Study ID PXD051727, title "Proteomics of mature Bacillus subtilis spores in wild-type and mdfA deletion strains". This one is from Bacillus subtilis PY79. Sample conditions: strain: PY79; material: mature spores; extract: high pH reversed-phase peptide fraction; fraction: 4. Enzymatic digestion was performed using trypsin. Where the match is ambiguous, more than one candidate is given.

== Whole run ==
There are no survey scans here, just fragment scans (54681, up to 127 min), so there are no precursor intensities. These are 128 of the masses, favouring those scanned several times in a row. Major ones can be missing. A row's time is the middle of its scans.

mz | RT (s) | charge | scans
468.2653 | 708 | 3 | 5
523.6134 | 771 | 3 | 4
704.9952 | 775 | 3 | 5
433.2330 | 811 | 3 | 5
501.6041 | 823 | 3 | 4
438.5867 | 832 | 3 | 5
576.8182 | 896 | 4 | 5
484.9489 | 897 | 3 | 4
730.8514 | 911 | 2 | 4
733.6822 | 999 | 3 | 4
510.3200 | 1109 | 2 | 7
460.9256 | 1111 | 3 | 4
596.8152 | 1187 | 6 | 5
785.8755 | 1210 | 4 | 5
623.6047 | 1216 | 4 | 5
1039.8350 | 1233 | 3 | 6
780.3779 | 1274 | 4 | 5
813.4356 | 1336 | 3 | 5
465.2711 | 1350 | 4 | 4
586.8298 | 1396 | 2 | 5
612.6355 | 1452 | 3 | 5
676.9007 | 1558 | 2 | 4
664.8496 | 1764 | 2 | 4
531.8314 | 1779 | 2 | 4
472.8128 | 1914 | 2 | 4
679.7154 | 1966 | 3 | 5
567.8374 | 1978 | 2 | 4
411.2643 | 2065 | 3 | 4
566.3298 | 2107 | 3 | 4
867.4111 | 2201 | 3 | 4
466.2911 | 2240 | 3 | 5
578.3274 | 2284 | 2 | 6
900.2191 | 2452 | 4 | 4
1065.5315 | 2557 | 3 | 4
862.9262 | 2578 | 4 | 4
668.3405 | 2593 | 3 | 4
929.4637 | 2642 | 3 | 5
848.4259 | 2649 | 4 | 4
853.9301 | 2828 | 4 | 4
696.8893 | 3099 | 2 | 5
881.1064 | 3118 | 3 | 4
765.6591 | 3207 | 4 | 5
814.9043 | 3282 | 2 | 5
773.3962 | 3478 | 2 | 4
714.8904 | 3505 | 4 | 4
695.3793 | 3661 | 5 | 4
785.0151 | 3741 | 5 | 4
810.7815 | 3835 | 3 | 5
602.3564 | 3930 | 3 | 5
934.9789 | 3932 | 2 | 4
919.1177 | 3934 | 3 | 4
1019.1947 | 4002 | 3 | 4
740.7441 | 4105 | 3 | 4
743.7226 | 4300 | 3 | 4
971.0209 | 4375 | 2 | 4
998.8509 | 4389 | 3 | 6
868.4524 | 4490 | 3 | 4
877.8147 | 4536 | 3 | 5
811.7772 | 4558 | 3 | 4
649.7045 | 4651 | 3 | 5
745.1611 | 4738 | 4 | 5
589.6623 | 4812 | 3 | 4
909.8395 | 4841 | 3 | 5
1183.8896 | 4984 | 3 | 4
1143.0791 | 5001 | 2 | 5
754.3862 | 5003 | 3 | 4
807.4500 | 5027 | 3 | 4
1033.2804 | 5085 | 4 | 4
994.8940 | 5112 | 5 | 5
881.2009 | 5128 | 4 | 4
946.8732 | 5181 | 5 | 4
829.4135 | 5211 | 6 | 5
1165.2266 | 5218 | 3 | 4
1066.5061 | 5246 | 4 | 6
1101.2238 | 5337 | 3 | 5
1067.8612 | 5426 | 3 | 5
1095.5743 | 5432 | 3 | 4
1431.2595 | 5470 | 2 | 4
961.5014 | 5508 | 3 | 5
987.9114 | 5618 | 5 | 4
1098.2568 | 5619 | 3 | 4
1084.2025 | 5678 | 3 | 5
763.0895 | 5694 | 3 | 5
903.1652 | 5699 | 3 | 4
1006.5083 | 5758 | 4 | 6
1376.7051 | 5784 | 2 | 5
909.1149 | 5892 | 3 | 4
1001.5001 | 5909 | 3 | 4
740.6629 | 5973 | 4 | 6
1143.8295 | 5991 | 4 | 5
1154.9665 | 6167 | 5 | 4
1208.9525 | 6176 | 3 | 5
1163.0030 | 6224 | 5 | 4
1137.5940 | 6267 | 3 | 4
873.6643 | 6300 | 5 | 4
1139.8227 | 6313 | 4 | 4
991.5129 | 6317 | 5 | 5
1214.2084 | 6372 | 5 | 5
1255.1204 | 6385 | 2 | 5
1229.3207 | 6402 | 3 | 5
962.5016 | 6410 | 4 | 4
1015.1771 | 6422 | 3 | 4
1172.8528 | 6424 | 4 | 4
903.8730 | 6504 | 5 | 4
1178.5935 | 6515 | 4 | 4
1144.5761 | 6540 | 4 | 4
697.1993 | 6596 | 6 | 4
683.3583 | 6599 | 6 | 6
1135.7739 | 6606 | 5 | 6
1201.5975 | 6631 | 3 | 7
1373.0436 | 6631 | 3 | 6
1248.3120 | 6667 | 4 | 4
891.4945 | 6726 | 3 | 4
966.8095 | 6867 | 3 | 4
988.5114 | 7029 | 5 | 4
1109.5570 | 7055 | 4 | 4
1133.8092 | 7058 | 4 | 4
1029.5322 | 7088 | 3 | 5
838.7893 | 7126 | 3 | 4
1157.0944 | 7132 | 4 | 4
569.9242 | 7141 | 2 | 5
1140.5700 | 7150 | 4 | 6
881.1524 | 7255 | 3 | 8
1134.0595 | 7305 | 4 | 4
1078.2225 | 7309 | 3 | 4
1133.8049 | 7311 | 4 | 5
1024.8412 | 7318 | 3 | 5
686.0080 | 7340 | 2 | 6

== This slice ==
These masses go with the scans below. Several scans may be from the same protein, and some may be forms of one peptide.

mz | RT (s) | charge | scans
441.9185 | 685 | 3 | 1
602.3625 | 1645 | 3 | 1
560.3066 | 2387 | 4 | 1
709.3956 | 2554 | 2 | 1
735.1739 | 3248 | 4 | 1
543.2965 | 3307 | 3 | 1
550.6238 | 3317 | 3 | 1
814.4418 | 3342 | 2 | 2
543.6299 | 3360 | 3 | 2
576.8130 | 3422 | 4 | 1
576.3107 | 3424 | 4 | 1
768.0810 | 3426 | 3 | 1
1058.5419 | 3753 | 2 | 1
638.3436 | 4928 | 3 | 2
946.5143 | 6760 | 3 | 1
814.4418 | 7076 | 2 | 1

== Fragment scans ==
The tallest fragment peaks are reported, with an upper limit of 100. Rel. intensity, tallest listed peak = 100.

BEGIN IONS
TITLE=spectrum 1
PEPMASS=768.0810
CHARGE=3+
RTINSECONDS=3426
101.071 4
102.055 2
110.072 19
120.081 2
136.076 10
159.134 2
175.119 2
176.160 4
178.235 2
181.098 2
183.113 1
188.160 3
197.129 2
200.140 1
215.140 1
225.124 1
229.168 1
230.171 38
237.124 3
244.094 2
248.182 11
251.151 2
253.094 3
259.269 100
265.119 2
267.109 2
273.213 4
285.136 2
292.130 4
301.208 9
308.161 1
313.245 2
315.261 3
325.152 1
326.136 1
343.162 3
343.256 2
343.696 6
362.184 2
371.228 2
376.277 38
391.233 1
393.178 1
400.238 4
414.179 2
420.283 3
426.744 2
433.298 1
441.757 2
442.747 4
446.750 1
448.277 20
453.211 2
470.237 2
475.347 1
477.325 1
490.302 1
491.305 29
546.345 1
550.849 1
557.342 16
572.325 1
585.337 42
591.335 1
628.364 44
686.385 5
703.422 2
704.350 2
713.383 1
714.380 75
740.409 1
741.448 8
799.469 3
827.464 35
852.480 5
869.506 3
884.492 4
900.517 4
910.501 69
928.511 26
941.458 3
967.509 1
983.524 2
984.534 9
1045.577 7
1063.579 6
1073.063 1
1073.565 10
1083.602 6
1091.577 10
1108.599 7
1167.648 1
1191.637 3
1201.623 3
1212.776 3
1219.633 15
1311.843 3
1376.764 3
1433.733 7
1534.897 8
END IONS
Putative peptide: [TMT6plex]-AFHELTYQVDQLHDK[TMT6plex]
Assignment confidence: 0.99
From: Sporulation protein YpeB (ypeB, P38490)
Interpreted peaks: 101.071 Imm-Q | 102.055 Imm-E | 110.072 Imm-H | 120.081 Imm-F | 136.076 Imm-Y | 197.129 LT-H2O internal | 215.140 LT internal | 230.171 whole tag | 237.124 TY-CO internal | 244.094 DQ internal | 251.151 LH internal | 253.094 HD internal | 265.119 TY internal | 267.109 HE internal | 273.213 a1 | 285.136 FH internal | 292.130 YQ internal | 301.208 b1 | 343.162 QVD internal | 371.228 y4 2+ | 376.277 y1 | 393.178 TYQ internal | 414.179 FHE internal | 420.283 a2 | 426.744 y5-NH3 2+ | 448.277 b2 | 491.305 y2 | 557.342 a3 | 585.337 b3 | 628.364 y3 | 686.385 a4 | 714.380 b4 | 741.448 y4 | 799.469 a5 | 827.464 b5 | 852.480 y5-NH3 | 869.506 y5 | 900.517 a6 | 910.501 b6-H2O | 928.511 b6 | 967.509 y6-NH3 | 984.534 y6 | 1063.579 a7 | 1073.565 b7-H2O | 1083.602 y7 | 1091.577 b7 | 1191.637 a8 | 1201.623 b8-H2O | 1219.633 b8 | 1433.733 b10

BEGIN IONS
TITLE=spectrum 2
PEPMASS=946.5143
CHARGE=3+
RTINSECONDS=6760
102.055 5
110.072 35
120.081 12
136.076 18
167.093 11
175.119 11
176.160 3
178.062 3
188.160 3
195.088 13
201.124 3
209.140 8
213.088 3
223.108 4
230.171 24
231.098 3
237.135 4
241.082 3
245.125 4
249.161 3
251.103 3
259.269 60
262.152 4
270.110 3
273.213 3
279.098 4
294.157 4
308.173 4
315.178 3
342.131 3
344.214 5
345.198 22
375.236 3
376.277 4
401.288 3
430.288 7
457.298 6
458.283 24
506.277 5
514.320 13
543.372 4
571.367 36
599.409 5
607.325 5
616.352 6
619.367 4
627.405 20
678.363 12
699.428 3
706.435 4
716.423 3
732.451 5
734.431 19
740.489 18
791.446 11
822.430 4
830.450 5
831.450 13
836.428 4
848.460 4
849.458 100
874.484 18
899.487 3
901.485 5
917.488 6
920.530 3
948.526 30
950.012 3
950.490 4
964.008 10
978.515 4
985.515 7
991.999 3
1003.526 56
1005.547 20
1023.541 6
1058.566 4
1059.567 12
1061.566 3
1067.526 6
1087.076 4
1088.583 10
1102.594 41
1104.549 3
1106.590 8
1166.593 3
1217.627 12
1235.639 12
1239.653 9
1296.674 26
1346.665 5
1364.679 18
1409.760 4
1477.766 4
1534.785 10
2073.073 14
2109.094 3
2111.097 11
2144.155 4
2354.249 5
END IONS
Putative peptide: [TMT6plex]-NLGILPEDEDDK[TMT6plex]EFVISYLGL
Assignment confidence: 0.90
From: Immunity protein YezG (yezG, C0H3X4)
Interpreted peaks: 102.055 Imm-E | 120.081 Imm-F | 136.076 Imm-Y | 230.171 whole tag | 344.214 b1 | 457.298 b2 | 514.320 b3 | 599.409 a4 | 627.405 b4 | 740.489 b5 | 899.487 b12 2+ | 964.008 b13 2+ | 991.999 y15-H2O 2+ | 1087.076 b15 2+

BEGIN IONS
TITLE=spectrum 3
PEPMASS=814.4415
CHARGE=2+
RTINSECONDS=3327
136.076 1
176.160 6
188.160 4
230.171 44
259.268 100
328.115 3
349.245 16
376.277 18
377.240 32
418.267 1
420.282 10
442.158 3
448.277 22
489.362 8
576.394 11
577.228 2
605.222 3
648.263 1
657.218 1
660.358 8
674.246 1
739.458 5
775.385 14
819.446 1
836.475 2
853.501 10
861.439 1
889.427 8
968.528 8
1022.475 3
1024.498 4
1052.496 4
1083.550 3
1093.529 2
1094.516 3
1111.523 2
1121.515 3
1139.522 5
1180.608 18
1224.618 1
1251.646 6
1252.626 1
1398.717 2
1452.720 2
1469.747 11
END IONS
Putative peptide: [TMT6plex]-FAPDDNYSIK[TMT6plex]
Assignment confidence: 0.99
From: Sporulation protein YpeB (ypeB, P38490)
Interpreted peaks: 136.076 Imm-Y | 230.171 whole tag | 328.115 PDD internal | 349.245 a1 | 376.277 y1 | 377.240 b1 | 420.282 a2 | 442.158 PDDN internal | 448.277 b2 | 489.362 y2 | 576.394 y3 | 605.222 PDDNY internal | 660.358 b4 | 739.458 y4 | 775.385 b5 | 836.475 y5-NH3 | 853.501 y5 | 861.439 a6 | 889.427 b6 | 968.528 y6 | 1024.498 a7 | 1052.496 b7 | 1083.550 y7 | 1111.523 a8 | 1121.515 b8-H2O | 1139.522 b8 | 1180.608 y8 | 1251.646 y9

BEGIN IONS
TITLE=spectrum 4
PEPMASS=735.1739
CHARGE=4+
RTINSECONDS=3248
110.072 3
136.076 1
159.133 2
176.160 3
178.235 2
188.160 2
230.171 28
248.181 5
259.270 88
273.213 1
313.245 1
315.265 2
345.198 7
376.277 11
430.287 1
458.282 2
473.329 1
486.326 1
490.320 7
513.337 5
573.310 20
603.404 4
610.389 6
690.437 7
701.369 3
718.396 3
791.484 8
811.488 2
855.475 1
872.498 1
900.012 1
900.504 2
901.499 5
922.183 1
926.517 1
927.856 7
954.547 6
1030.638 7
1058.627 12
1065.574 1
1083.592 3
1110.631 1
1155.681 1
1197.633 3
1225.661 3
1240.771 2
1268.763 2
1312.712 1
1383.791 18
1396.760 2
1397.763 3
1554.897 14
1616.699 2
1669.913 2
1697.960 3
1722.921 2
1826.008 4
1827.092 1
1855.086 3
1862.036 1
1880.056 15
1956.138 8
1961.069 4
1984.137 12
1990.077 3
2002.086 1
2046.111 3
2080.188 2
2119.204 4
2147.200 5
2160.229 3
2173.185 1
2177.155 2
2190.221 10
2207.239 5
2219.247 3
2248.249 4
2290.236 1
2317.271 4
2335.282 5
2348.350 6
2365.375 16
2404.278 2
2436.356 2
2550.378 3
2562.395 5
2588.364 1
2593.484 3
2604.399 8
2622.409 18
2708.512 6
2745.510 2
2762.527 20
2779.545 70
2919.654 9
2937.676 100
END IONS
Putative peptide: [TMT6plex]-DLDQK[TMT6plex]PLDK[TMT6plex]NEYTSLNK[TMT6plex]
Assignment confidence: 0.99
From: Sporulation protein YpeB (ypeB, P38490)
Interpreted peaks: 136.076 Imm-Y | 230.171 whole tag | 345.198 b1 | 376.277 y1 | 430.287 a2 | 458.282 b2 | 490.320 y2 | 573.310 b3 | 603.404 y3 | 690.437 y4 | 701.369 b4 | 791.484 y5 | 926.517 PLDK[TMT6plex]NE internal | 954.547 y6 | 1030.638 a5 | 1058.627 b5 | 1065.574 y7-H2O | 1083.592 y7 | 1155.681 b6 | 1197.633 y8 | 1240.771 a7 | 1268.763 b7 | 1383.791 b8 | 1554.897 y9 | 1669.913 y10 | 1827.092 a10 | 1855.086 b10 | 1862.036 y12-H2O | 1880.056 y12 | 1956.138 a11 | 1984.137 b11 | 2119.204 a12 | 2147.200 b12 | 2248.249 b13 | 2317.271 b14-H2O | 2335.282 b14 | 2348.350 y14-NH3 | 2365.375 y14 | 2562.395 b16 | 2593.484 y16 | 2937.676 parent

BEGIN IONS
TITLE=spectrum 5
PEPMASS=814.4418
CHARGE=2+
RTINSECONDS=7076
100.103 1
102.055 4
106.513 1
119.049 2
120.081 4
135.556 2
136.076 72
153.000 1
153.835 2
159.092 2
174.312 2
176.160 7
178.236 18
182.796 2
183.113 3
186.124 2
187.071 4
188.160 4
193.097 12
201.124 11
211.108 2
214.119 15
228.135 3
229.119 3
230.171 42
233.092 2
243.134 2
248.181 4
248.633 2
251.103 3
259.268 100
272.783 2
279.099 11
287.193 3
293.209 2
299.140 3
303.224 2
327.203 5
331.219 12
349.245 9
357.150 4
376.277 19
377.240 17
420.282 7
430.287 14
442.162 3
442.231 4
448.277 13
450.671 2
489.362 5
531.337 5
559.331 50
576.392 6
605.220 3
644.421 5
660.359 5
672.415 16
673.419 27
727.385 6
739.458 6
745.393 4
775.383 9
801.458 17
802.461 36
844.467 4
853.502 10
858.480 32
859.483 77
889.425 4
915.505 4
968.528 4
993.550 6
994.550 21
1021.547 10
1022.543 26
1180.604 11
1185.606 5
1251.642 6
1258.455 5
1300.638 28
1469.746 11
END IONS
The same precursor as scan 3, but 62 min later. The peaks in common include that scan's y1, y2, y3, y4, y5, y6, y8 and y9.
Putative peptide: [TMT6plex]-FAPDDNYSIK[TMT6plex]
Assignment confidence: 0.99
From: Sporulation protein YpeB (ypeB, P38490)
Interpreted peaks: 120.081 Imm-F | 136.076 Imm-Y | 230.171 whole tag | 349.245 a1 | 376.277 y1 | 377.240 b1 | 420.282 a2 | 448.277 b2 | 489.362 y2 | 576.392 y3 | 605.220 PDDNY internal | 660.359 b4 | 739.458 y4 | 775.383 b5 | 853.502 y5 | 889.425 b6 | 968.528 y6 | 1180.604 y8 | 1251.642 y9

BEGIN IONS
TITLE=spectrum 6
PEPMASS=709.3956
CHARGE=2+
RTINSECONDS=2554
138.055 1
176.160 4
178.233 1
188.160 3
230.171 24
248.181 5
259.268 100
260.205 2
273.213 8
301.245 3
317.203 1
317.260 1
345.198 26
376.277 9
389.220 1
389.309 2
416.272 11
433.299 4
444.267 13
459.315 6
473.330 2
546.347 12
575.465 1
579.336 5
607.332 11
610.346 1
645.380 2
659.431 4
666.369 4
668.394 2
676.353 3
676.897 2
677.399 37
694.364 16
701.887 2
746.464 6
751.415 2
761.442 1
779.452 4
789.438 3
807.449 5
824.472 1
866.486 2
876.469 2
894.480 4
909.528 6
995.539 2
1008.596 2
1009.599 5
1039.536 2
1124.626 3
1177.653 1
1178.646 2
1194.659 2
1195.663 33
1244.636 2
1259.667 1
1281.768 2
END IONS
Putative peptide: [TMT6plex]-DVYSISM[Oxidation]K[TMT6plex] via the M+1 peak
Assignment confidence: 0.99
From: Sporulation protein YpeB (ypeB, P38490)
Interpreted peaks: 230.171 whole tag | 317.203 a1 | 345.198 b1 | 376.277 y1 | 416.272 a2 | 444.267 b2 | 459.315 y2-CH4SO | 546.347 y3-CH4SO | 579.336 a3 | 607.332 b3 | 610.346 y3 | 659.431 y4-CH4SO | 666.369 a4 | 676.353 b4-H2O | 676.897 parent-CH4SO 2+ | 677.399 parent-CH4SO 2+ isotope | 694.364 b4 | 746.464 y5-CH4SO | 779.452 a5 | 789.438 b5-H2O | 807.449 b5 | 866.486 a6 | 876.469 b6-H2O | 894.480 b6 | 909.528 y6-CH4SO | 1008.596 y7-CH4SO | 1009.599 y7-CH4SO isotope

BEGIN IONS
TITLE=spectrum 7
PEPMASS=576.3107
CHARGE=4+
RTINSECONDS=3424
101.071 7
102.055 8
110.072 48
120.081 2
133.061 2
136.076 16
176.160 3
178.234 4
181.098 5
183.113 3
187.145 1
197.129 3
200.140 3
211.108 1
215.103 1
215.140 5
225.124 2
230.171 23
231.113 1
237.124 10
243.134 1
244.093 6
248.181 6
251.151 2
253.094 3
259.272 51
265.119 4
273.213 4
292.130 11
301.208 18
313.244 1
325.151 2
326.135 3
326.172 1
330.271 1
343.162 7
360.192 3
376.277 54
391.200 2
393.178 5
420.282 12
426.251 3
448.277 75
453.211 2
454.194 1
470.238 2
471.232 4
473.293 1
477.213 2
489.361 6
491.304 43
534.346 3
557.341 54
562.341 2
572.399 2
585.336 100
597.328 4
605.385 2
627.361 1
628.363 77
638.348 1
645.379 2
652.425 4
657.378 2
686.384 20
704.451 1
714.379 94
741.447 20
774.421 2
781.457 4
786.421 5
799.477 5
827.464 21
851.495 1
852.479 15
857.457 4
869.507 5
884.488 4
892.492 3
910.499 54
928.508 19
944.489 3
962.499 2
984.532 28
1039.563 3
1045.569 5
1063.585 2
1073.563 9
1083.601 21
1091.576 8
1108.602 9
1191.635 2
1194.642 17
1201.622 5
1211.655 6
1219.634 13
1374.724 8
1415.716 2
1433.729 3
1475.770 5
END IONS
The same neutral mass as scan 1, at another charge and at about the same time. The peaks in common include scan 1's b10, y1, y2, y3, y4, y5, y6 and y7.
Putative peptide: [TMT6plex]-AFHELTYQVDQLHDK[TMT6plex]
Assignment confidence: 0.99
From: Sporulation protein YpeB (ypeB, P38490)
Interpreted peaks: 101.071 Imm-Q | 102.055 Imm-E | 110.072 Imm-H | 120.081 Imm-F | 136.076 Imm-Y | 187.145 LT-CO internal | 197.129 LT-H2O internal | 215.103 VD internal | 215.140 LT internal | 225.124 EL-H2O internal | 230.171 whole tag | 237.124 TY-CO internal | 243.134 EL internal | 244.093 DQ internal | 251.151 LH internal | 253.094 HD internal | 265.119 TY internal | 273.213 a1 | 292.130 YQ internal | 301.208 b1 | 343.162 QVD internal | 376.277 y1 | 391.200 YQV internal | 393.178 TYQ internal | 420.282 a2 | 426.251 y5-H2O 2+ | 448.277 b2 | 473.293 y2-H2O | 491.304 y2 | 557.341 a3 | 585.336 b3 | 597.328 y8-H2O 2+ | 628.363 y3 | 686.384 a4 | 714.379 b4 | 741.447 y4 | 786.421 y11-NH3 2+ | 827.464 b5 | 851.495 y5-H2O | 852.479 y5-NH3 | 869.507 y5 | 910.499 b6-H2O | 928.508 b6 | 984.532 y6 | 1063.585 a7 | 1073.563 b7-H2O | 1083.601 y7 | 1091.576 b7 | 1191.635 a8 | 1194.642 y8-NH3 | 1201.622 b8-H2O | 1211.655 y8 | 1219.634 b8 | 1374.724 y9 | 1415.716 b10-H2O | 1433.729 b10 | 1475.770 y10

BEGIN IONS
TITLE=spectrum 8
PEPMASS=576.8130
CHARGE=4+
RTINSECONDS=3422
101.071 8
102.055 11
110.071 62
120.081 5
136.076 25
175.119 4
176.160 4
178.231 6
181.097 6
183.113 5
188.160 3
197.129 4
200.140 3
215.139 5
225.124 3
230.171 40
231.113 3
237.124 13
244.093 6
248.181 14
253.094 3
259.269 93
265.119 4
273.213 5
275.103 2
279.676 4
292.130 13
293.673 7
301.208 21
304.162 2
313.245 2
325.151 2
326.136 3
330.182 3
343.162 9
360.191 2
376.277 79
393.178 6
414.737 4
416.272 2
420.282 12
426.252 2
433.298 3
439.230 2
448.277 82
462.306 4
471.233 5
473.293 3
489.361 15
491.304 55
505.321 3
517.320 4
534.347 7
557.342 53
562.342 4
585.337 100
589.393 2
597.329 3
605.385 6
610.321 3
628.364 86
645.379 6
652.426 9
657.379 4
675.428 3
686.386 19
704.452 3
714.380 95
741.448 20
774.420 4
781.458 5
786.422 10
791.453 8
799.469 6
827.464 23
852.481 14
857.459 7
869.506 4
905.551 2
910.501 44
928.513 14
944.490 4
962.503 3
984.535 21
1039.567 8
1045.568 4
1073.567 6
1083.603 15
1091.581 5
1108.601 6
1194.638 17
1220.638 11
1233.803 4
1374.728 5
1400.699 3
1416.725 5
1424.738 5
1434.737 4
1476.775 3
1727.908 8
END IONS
Putative peptide: [TMT6plex]-AFHELTYQVDQLHDK[TMT6plex] via the M+2 peak
Assignment confidence: 0.99
From: Sporulation protein YpeB (ypeB, P38490)
Interpreted peaks: 101.071 Imm-Q | 102.055 Imm-E | 110.071 Imm-H | 120.081 Imm-F | 136.076 Imm-Y | 197.129 LT-H2O internal | 215.139 LT internal | 230.171 whole tag | 237.124 TY-CO internal | 244.093 DQ internal | 253.094 HD internal | 265.119 TY internal | 273.213 a1 | 292.130 YQ internal | 301.208 b1 | 343.162 QVD internal | 376.277 y1 | 393.178 TYQ internal | 420.282 a2 | 426.252 y5-H2O 2+ | 448.277 b2 | 473.293 y2-H2O | 491.304 y2 | 557.342 a3 | 585.337 b3 | 597.329 y8-H2O 2+ | 610.321 b8 2+ | 628.364 y3 | 686.386 a4 | 714.380 b4 | 741.448 y4 | 786.422 y11-NH3 2+ | 799.469 a5 | 827.464 b5 | 852.481 y5-NH3 | 869.506 y5 | 910.501 b6-H2O | 928.513 b6 | 984.535 y6 | 1073.567 b7-H2O | 1083.603 y7 | 1091.581 b7 | 1194.638 y8-NH3 | 1374.728 y9

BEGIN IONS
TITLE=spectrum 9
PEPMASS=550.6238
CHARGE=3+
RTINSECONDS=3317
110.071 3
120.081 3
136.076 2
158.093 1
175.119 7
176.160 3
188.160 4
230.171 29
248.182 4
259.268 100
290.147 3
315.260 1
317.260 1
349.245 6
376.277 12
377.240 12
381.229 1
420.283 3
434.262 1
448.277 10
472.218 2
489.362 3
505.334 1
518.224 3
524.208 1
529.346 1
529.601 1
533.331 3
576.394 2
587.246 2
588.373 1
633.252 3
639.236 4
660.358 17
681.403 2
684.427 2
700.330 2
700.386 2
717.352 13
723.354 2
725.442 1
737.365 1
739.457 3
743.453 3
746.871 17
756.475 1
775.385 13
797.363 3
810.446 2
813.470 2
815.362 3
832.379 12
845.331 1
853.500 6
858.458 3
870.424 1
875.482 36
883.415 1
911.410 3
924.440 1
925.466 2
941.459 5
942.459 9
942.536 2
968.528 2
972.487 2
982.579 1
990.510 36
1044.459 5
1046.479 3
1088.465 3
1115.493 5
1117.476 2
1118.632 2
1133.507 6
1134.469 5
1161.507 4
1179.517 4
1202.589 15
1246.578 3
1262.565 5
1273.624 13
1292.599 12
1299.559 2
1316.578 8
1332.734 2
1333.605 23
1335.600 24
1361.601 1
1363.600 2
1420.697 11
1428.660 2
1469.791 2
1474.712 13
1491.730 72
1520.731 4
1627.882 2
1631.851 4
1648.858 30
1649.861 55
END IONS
Against scan 5, this peptide measures about 21.98 Da heavier. Recurring here: scan 5's b1, b2, b4, y1, y2, y3, y4 and y5. Moved by the same mass: scan 5's b5 to 797.363, b6 to 911.410, y6 to 990.510, y8 to 1202.589, y9 to 1273.624.
Putative peptide: [TMT6plex]-FAPDDNYSIK[TMT6plex] with a sodium ion in place of a proton (+21.982 Da) (unlocalised)
Assignment confidence: 0.90
From: Sporulation protein YpeB (ypeB, P38490)
Interpreted peaks: 120.081 Imm-F | 136.076 Imm-Y | 230.171 whole tag | 349.245 a1 | 376.277 y1 | 377.240 b1 | 420.283 a2 | 448.277 b2 | 489.362 y2 | 576.394 y3 | 660.358 b4 | 739.457 y4 | 797.363 b5 | 853.500 y5 | 883.415 a6 | 911.410 b6 | 990.510 y6 | 1133.507 a8 | 1161.507 b8 | 1202.589 y8 | 1273.624 y9 | 1649.861 parent

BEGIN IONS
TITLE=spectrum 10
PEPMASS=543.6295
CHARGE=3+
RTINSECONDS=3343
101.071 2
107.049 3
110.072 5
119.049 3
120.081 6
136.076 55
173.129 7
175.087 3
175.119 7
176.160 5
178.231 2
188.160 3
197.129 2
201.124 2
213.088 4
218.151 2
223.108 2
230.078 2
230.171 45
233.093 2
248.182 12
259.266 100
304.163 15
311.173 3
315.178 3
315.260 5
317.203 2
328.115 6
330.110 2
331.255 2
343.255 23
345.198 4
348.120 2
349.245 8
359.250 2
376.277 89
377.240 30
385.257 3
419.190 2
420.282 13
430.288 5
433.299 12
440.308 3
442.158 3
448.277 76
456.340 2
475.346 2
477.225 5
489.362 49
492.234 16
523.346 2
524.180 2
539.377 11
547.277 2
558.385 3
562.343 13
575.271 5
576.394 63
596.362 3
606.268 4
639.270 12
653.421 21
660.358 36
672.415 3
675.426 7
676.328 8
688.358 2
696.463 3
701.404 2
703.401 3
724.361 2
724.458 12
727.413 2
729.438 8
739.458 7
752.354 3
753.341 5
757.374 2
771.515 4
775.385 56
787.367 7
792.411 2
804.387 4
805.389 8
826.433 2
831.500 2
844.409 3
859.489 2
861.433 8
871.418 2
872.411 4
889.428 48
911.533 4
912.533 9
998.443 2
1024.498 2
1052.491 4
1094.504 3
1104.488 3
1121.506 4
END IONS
Putative peptide: [TMT6plex]-FAPDDNYSIK[TMT6plex] via the M+1 peak
Assignment confidence: 0.99
From: Sporulation protein YpeB (ypeB, P38490)
Interpreted peaks: 120.081 Imm-F | 136.076 Imm-Y | 173.129 SI-CO internal | 201.124 SI internal | 213.088 PD internal | 230.078 DN internal | 230.171 whole tag | 328.115 PDD internal | 349.245 a1 | 359.250 y1-NH3 | 376.277 y1 | 377.240 b1 | 420.282 a2 | 442.158 PDDN internal | 448.277 b2 | 489.362 y2 | 558.385 y3-H2O | 576.394 y3 | 660.358 b4 | 739.458 y4 | 757.374 b5-H2O | 775.385 b5 | 861.433 a6 | 871.418 b6-H2O | 889.428 b6 | 1024.498 a7 | 1052.491 b7 | 1121.506 b8-H2O

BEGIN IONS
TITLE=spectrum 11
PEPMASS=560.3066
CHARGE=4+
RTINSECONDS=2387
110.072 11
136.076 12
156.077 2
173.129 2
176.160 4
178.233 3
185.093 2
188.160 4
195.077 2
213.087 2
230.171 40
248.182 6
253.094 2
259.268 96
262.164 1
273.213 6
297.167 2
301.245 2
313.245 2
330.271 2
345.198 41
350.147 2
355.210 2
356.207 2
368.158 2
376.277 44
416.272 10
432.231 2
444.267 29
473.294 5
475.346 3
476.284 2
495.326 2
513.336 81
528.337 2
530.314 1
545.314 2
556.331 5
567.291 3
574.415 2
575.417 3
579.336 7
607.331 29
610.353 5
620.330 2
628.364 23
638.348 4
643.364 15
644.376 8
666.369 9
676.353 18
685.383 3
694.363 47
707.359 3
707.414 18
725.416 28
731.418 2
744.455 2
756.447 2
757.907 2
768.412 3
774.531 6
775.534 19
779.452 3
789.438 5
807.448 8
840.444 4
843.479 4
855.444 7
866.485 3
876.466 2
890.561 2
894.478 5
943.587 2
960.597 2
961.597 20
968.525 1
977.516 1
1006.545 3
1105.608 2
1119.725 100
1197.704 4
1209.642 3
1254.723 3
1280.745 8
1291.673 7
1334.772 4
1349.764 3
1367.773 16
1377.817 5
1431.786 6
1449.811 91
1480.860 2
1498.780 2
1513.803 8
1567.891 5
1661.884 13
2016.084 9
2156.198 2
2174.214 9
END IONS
Putative peptide: [TMT6plex]-DVYSISM[Oxidation]K[TMT6plex]DPDHK[TMT6plex]
Assignment confidence: 0.99
From: Sporulation protein YpeB (ypeB, P38490)
Interpreted peaks: 110.072 Imm-H | 136.076 Imm-Y | 185.093 DP-CO internal | 213.087 DP internal | 230.171 whole tag | 253.094 DH internal | 345.198 b1 | 350.147 PDH internal | 376.277 y1 | 416.272 a2 | 444.267 b2 | 473.294 K[TMT6plex]D internal | 495.326 y2-H2O | 513.336 y2 | 579.336 a3 | 607.331 b3 | 610.353 y3-H2O | 620.330 M[Oxidation]K[TMT6plex]D internal | 628.364 y3 | 666.369 a4 | 676.353 b4-H2O | 694.363 b4 | 707.359 SM[Oxidation]K[TMT6plex]D internal | 725.416 y4 | 779.452 a5 | 789.438 b5-H2O | 807.448 b5 | 840.444 y5 | 866.485 a6 | 876.466 b6-H2O | 894.478 b6 | 977.516 b7-CH4SO | 1197.704 y6 | 1280.745 y7-CH4SO | 1334.772 b8-CH4SO | 1367.773 y8-CH4SO | 1449.811 b9-CH4SO | 1480.860 y9-CH4SO | 1513.803 b9 | 1567.891 y10-CH4SO | 1661.884 b11-CH4SO

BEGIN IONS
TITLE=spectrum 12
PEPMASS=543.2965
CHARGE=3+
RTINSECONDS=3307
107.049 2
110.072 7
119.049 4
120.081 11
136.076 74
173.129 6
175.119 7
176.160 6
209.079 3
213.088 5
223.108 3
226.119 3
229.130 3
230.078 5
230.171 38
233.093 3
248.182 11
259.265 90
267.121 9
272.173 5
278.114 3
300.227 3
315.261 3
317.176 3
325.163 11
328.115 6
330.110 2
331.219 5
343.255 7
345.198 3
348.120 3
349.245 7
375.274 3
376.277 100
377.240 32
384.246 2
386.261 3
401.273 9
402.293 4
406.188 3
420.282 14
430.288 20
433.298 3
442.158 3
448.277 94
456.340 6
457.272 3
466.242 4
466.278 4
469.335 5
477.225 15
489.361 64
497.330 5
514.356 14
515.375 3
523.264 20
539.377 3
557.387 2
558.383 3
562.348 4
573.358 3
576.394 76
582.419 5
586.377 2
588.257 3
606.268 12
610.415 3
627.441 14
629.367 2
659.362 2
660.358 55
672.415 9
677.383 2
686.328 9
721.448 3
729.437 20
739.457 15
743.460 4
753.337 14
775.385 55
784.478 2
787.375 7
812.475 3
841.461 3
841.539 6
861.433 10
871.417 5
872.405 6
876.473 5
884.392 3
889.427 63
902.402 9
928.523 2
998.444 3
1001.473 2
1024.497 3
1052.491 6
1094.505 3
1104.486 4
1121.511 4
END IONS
The same neutral mass as scan 3, at another charge and at about the same time. Shared peaks include that scan's b4, b5, b6, b7, y1, y2, y3 and y4.
Putative peptide: [TMT6plex]-FAPDDNYSIK[TMT6plex]
Assignment confidence: 0.99
From: Sporulation protein YpeB (ypeB, P38490)
Interpreted peaks: 120.081 Imm-F | 136.076 Imm-Y | 213.088 PD internal | 230.078 DN internal | 230.171 whole tag | 278.114 NY internal | 328.115 PDD internal | 349.245 a1 | 376.277 y1 | 377.240 b1 | 420.282 a2 | 442.158 PDDN internal | 448.277 b2 | 489.361 y2 | 558.383 y3-H2O | 576.394 y3 | 660.358 b4 | 721.448 y4-H2O | 739.457 y4 | 775.385 b5 | 861.433 a6 | 871.417 b6-H2O | 872.405 b6-NH3 | 889.427 b6 | 1024.497 a7 | 1052.491 b7 | 1121.511 b8-H2O

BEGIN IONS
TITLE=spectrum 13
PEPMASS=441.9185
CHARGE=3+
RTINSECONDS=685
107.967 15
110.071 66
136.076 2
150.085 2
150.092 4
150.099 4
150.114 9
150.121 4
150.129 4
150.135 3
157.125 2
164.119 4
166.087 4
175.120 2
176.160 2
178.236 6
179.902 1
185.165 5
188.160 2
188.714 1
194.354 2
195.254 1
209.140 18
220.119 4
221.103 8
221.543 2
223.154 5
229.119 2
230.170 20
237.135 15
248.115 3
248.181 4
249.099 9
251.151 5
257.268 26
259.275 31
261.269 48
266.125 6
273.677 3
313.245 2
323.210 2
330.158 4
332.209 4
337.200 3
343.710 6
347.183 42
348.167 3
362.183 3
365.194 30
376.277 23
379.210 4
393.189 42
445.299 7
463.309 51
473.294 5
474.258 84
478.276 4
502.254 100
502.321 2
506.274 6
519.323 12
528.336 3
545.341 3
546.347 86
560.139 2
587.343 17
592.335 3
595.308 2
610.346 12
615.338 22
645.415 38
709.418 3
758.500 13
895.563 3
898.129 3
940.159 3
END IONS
Putative peptide: HVQHLVM[Oxidation]SK[TMT6plex]
Assignment confidence: 0.99
From: Sporulation protein YpeB (ypeB, P38490)
Interpreted peaks: 110.071 Imm-H | 209.140 a2 | 223.154 y2-H2O 2+ | 230.170 whole tag | 237.135 b2 | 337.200 a3 | 347.183 b3-H2O | 348.167 b3-NH3 | 365.194 b3 | 376.277 y1 | 379.210 QHL internal | 445.299 y2-H2O | 463.309 y2 | 474.258 a4 | 478.276 VQHL internal | 502.254 b4 | 546.347 y3-CH4SO | 587.343 a5 | 592.335 y3-H2O | 610.346 y3 | 615.338 b5 | 645.415 y4-CH4SO | 709.418 y4 | 758.500 y5-CH4SO | 895.563 y6-CH4SO

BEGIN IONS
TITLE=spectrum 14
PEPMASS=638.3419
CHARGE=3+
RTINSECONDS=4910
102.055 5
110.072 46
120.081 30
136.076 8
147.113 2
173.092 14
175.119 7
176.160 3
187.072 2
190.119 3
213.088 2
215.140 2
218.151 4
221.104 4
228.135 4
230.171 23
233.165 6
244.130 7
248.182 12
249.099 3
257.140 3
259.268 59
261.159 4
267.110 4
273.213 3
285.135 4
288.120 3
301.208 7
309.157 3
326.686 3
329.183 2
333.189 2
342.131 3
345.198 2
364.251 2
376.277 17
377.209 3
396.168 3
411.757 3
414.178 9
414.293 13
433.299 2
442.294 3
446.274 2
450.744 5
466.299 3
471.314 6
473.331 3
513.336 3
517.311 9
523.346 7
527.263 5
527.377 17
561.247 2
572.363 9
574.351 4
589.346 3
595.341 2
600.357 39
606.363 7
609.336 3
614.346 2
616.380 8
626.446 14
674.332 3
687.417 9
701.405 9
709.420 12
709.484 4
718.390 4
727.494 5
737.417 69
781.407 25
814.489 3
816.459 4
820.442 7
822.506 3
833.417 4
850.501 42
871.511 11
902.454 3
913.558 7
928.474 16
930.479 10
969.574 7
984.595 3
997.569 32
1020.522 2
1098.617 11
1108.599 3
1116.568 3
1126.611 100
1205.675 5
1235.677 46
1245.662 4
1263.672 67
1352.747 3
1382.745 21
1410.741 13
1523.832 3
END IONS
Putative peptide: none found

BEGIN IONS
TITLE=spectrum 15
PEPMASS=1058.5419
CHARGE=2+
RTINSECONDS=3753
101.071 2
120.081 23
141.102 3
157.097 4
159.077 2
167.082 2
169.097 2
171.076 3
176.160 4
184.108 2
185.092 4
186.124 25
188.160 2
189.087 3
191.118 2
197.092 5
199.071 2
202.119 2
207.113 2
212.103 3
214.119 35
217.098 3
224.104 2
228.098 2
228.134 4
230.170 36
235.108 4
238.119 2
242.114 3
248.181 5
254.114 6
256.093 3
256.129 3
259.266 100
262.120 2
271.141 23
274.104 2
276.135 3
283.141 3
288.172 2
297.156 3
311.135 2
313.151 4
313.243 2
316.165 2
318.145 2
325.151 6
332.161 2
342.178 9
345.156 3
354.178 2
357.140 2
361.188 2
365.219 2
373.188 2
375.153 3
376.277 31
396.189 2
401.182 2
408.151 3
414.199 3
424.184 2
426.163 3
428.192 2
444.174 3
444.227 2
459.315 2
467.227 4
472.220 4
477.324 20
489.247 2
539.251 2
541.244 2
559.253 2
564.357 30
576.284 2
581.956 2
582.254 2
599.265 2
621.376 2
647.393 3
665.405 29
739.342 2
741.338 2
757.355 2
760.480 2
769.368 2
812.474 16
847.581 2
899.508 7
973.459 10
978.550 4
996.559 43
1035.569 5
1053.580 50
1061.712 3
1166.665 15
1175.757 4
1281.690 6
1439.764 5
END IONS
Putative peptide: NVGAFSTGTDLGPSFTSTK[TMT6plex]
Assignment confidence: 0.99
From: Sporulation protein YpeB (ypeB, P38490)
Interpreted peaks: 120.081 Imm-F | 157.097 VG internal | 159.077 TG internal | 167.082 PS-H2O internal | 171.076 ST-H2O internal | 185.092 PS internal | 186.124 a2 | 189.087 ST internal | 197.092 b2-NH3 | 207.113 FS-CO internal | 214.119 b2 | 217.098 FS-H2O internal | 224.104 GPS-H2O internal | 228.134 VGA internal | 230.170 whole tag | 235.108 FS internal | 242.114 GPS internal | 254.114 b3-NH3 | 256.093 GTD-H2O internal | 271.141 b3 | 274.104 GTD internal | 276.135 GAF internal | 325.151 b4-NH3 | 332.161 PSF internal | 342.178 b4 | 375.153 TGTD internal | 376.277 y1 | 459.315 y2-H2O | 472.220 b5-NH3 | 477.324 y2 | 489.247 b5 | 559.253 b6-NH3 | 564.357 y3 | 576.284 b6 | 647.393 y4-H2O | 665.405 y4 | 812.474 y5 | 899.508 y6 | 978.550 y7-H2O | 996.559 y7 | 1035.569 y8-H2O | 1053.580 y8 | 1166.665 y9 | 1281.690 y10 | 1439.764 y12

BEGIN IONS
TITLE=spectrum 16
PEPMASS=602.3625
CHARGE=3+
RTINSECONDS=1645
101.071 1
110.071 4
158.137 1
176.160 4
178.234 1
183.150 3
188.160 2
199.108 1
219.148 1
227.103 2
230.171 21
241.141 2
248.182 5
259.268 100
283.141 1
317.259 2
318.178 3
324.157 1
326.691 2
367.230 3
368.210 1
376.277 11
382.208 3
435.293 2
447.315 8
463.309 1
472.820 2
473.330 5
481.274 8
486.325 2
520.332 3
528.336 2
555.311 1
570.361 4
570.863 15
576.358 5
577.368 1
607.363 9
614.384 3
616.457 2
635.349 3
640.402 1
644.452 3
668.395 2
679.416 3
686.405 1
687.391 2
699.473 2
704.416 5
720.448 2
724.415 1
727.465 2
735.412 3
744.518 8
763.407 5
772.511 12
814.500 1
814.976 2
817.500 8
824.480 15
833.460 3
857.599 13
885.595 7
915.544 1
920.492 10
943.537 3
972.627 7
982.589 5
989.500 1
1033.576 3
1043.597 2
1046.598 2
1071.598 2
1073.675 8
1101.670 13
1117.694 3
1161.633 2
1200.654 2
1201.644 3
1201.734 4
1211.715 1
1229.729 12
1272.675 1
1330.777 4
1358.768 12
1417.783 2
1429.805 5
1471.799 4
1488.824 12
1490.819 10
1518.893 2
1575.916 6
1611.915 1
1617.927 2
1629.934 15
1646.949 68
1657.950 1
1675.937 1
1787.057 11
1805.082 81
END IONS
Putative peptide: [TMT6plex]-GK[TMT6plex]QISEQEAK[TMT6plex]
Assignment confidence: 0.99
From: Sporulation protein YpeB (ypeB, P38490)
Interpreted peaks: 101.071 Imm-Q | 230.171 whole tag | 376.277 y1 | 447.315 y2 | 576.358 y3 | 616.457 a2 | 644.452 b2 | 686.405 y4-H2O | 687.391 y4-NH3 | 704.416 y4 | 744.518 a3 | 772.511 b3 | 833.460 y5 | 857.599 a4 | 885.595 b4 | 920.492 y6 | 972.627 b5 | 1033.576 y7 | 1073.675 a6 | 1101.670 b6 | 1161.633 y8 | 1201.734 a7 | 1211.715 b7-H2O | 1229.729 b7 | 1330.777 a8 | 1358.768 b8 | 1429.805 b9 | 1518.893 y9 | 1805.082 parent

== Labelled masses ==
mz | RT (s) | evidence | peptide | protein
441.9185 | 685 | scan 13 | HVQHLVM[Oxidation]SK[TMT6plex] | ypeB
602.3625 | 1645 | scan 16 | [TMT6plex]-GK[TMT6plex]QISEQEAK[TMT6plex] | ypeB
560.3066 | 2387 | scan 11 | [TMT6plex]-DVYSISM[Oxidation]K[TMT6plex]DPDHK[TMT6plex] | ypeB
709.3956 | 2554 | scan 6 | [TMT6plex]-DVYSISM[Oxidation]K[TMT6plex] via the M+1 peak | ypeB
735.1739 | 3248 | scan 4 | [TMT6plex]-DLDQK[TMT6plex]PLDK[TMT6plex]NEYTSLNK[TMT6plex] | ypeB
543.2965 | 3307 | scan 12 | [TMT6plex]-FAPDDNYSIK[TMT6plex] | ypeB
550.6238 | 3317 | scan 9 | [TMT6plex]-FAPDDNYSIK[TMT6plex] with a sodium ion in place of a proton (+21.982 Da) (unlocalised) | ypeB
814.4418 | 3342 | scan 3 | [TMT6plex]-FAPDDNYSIK[TMT6plex] | ypeB
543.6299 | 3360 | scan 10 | [TMT6plex]-FAPDDNYSIK[TMT6plex] via the M+1 peak | ypeB
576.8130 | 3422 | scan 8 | [TMT6plex]-AFHELTYQVDQLHDK[TMT6plex] via the M+2 peak | ypeB
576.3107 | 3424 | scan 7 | [TMT6plex]-AFHELTYQVDQLHDK[TMT6plex] | ypeB
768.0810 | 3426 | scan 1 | [TMT6plex]-AFHELTYQVDQLHDK[TMT6plex] | ypeB
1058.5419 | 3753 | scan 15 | NVGAFSTGTDLGPSFTSTK[TMT6plex] | ypeB
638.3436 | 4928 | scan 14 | unlabelled | -
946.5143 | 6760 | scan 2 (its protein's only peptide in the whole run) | [TMT6plex]-NLGILPEDEDDK[TMT6plex]EFVISYLGL | yezG (rests on one peptide)
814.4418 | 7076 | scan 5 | [TMT6plex]-FAPDDNYSIK[TMT6plex] | ypeB

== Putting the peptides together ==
- Scans 1, 3, 4, 5, 6, 7, 8, 9, 10, 11, 12, 13, 15 and 16: 8 peptides of Sporulation protein YpeB (ypeB, P38490). These scans cover residues 42-56, 118-134, 148-156, 188-206, 217-226, 232-241 and 252-264 of its 450 residues.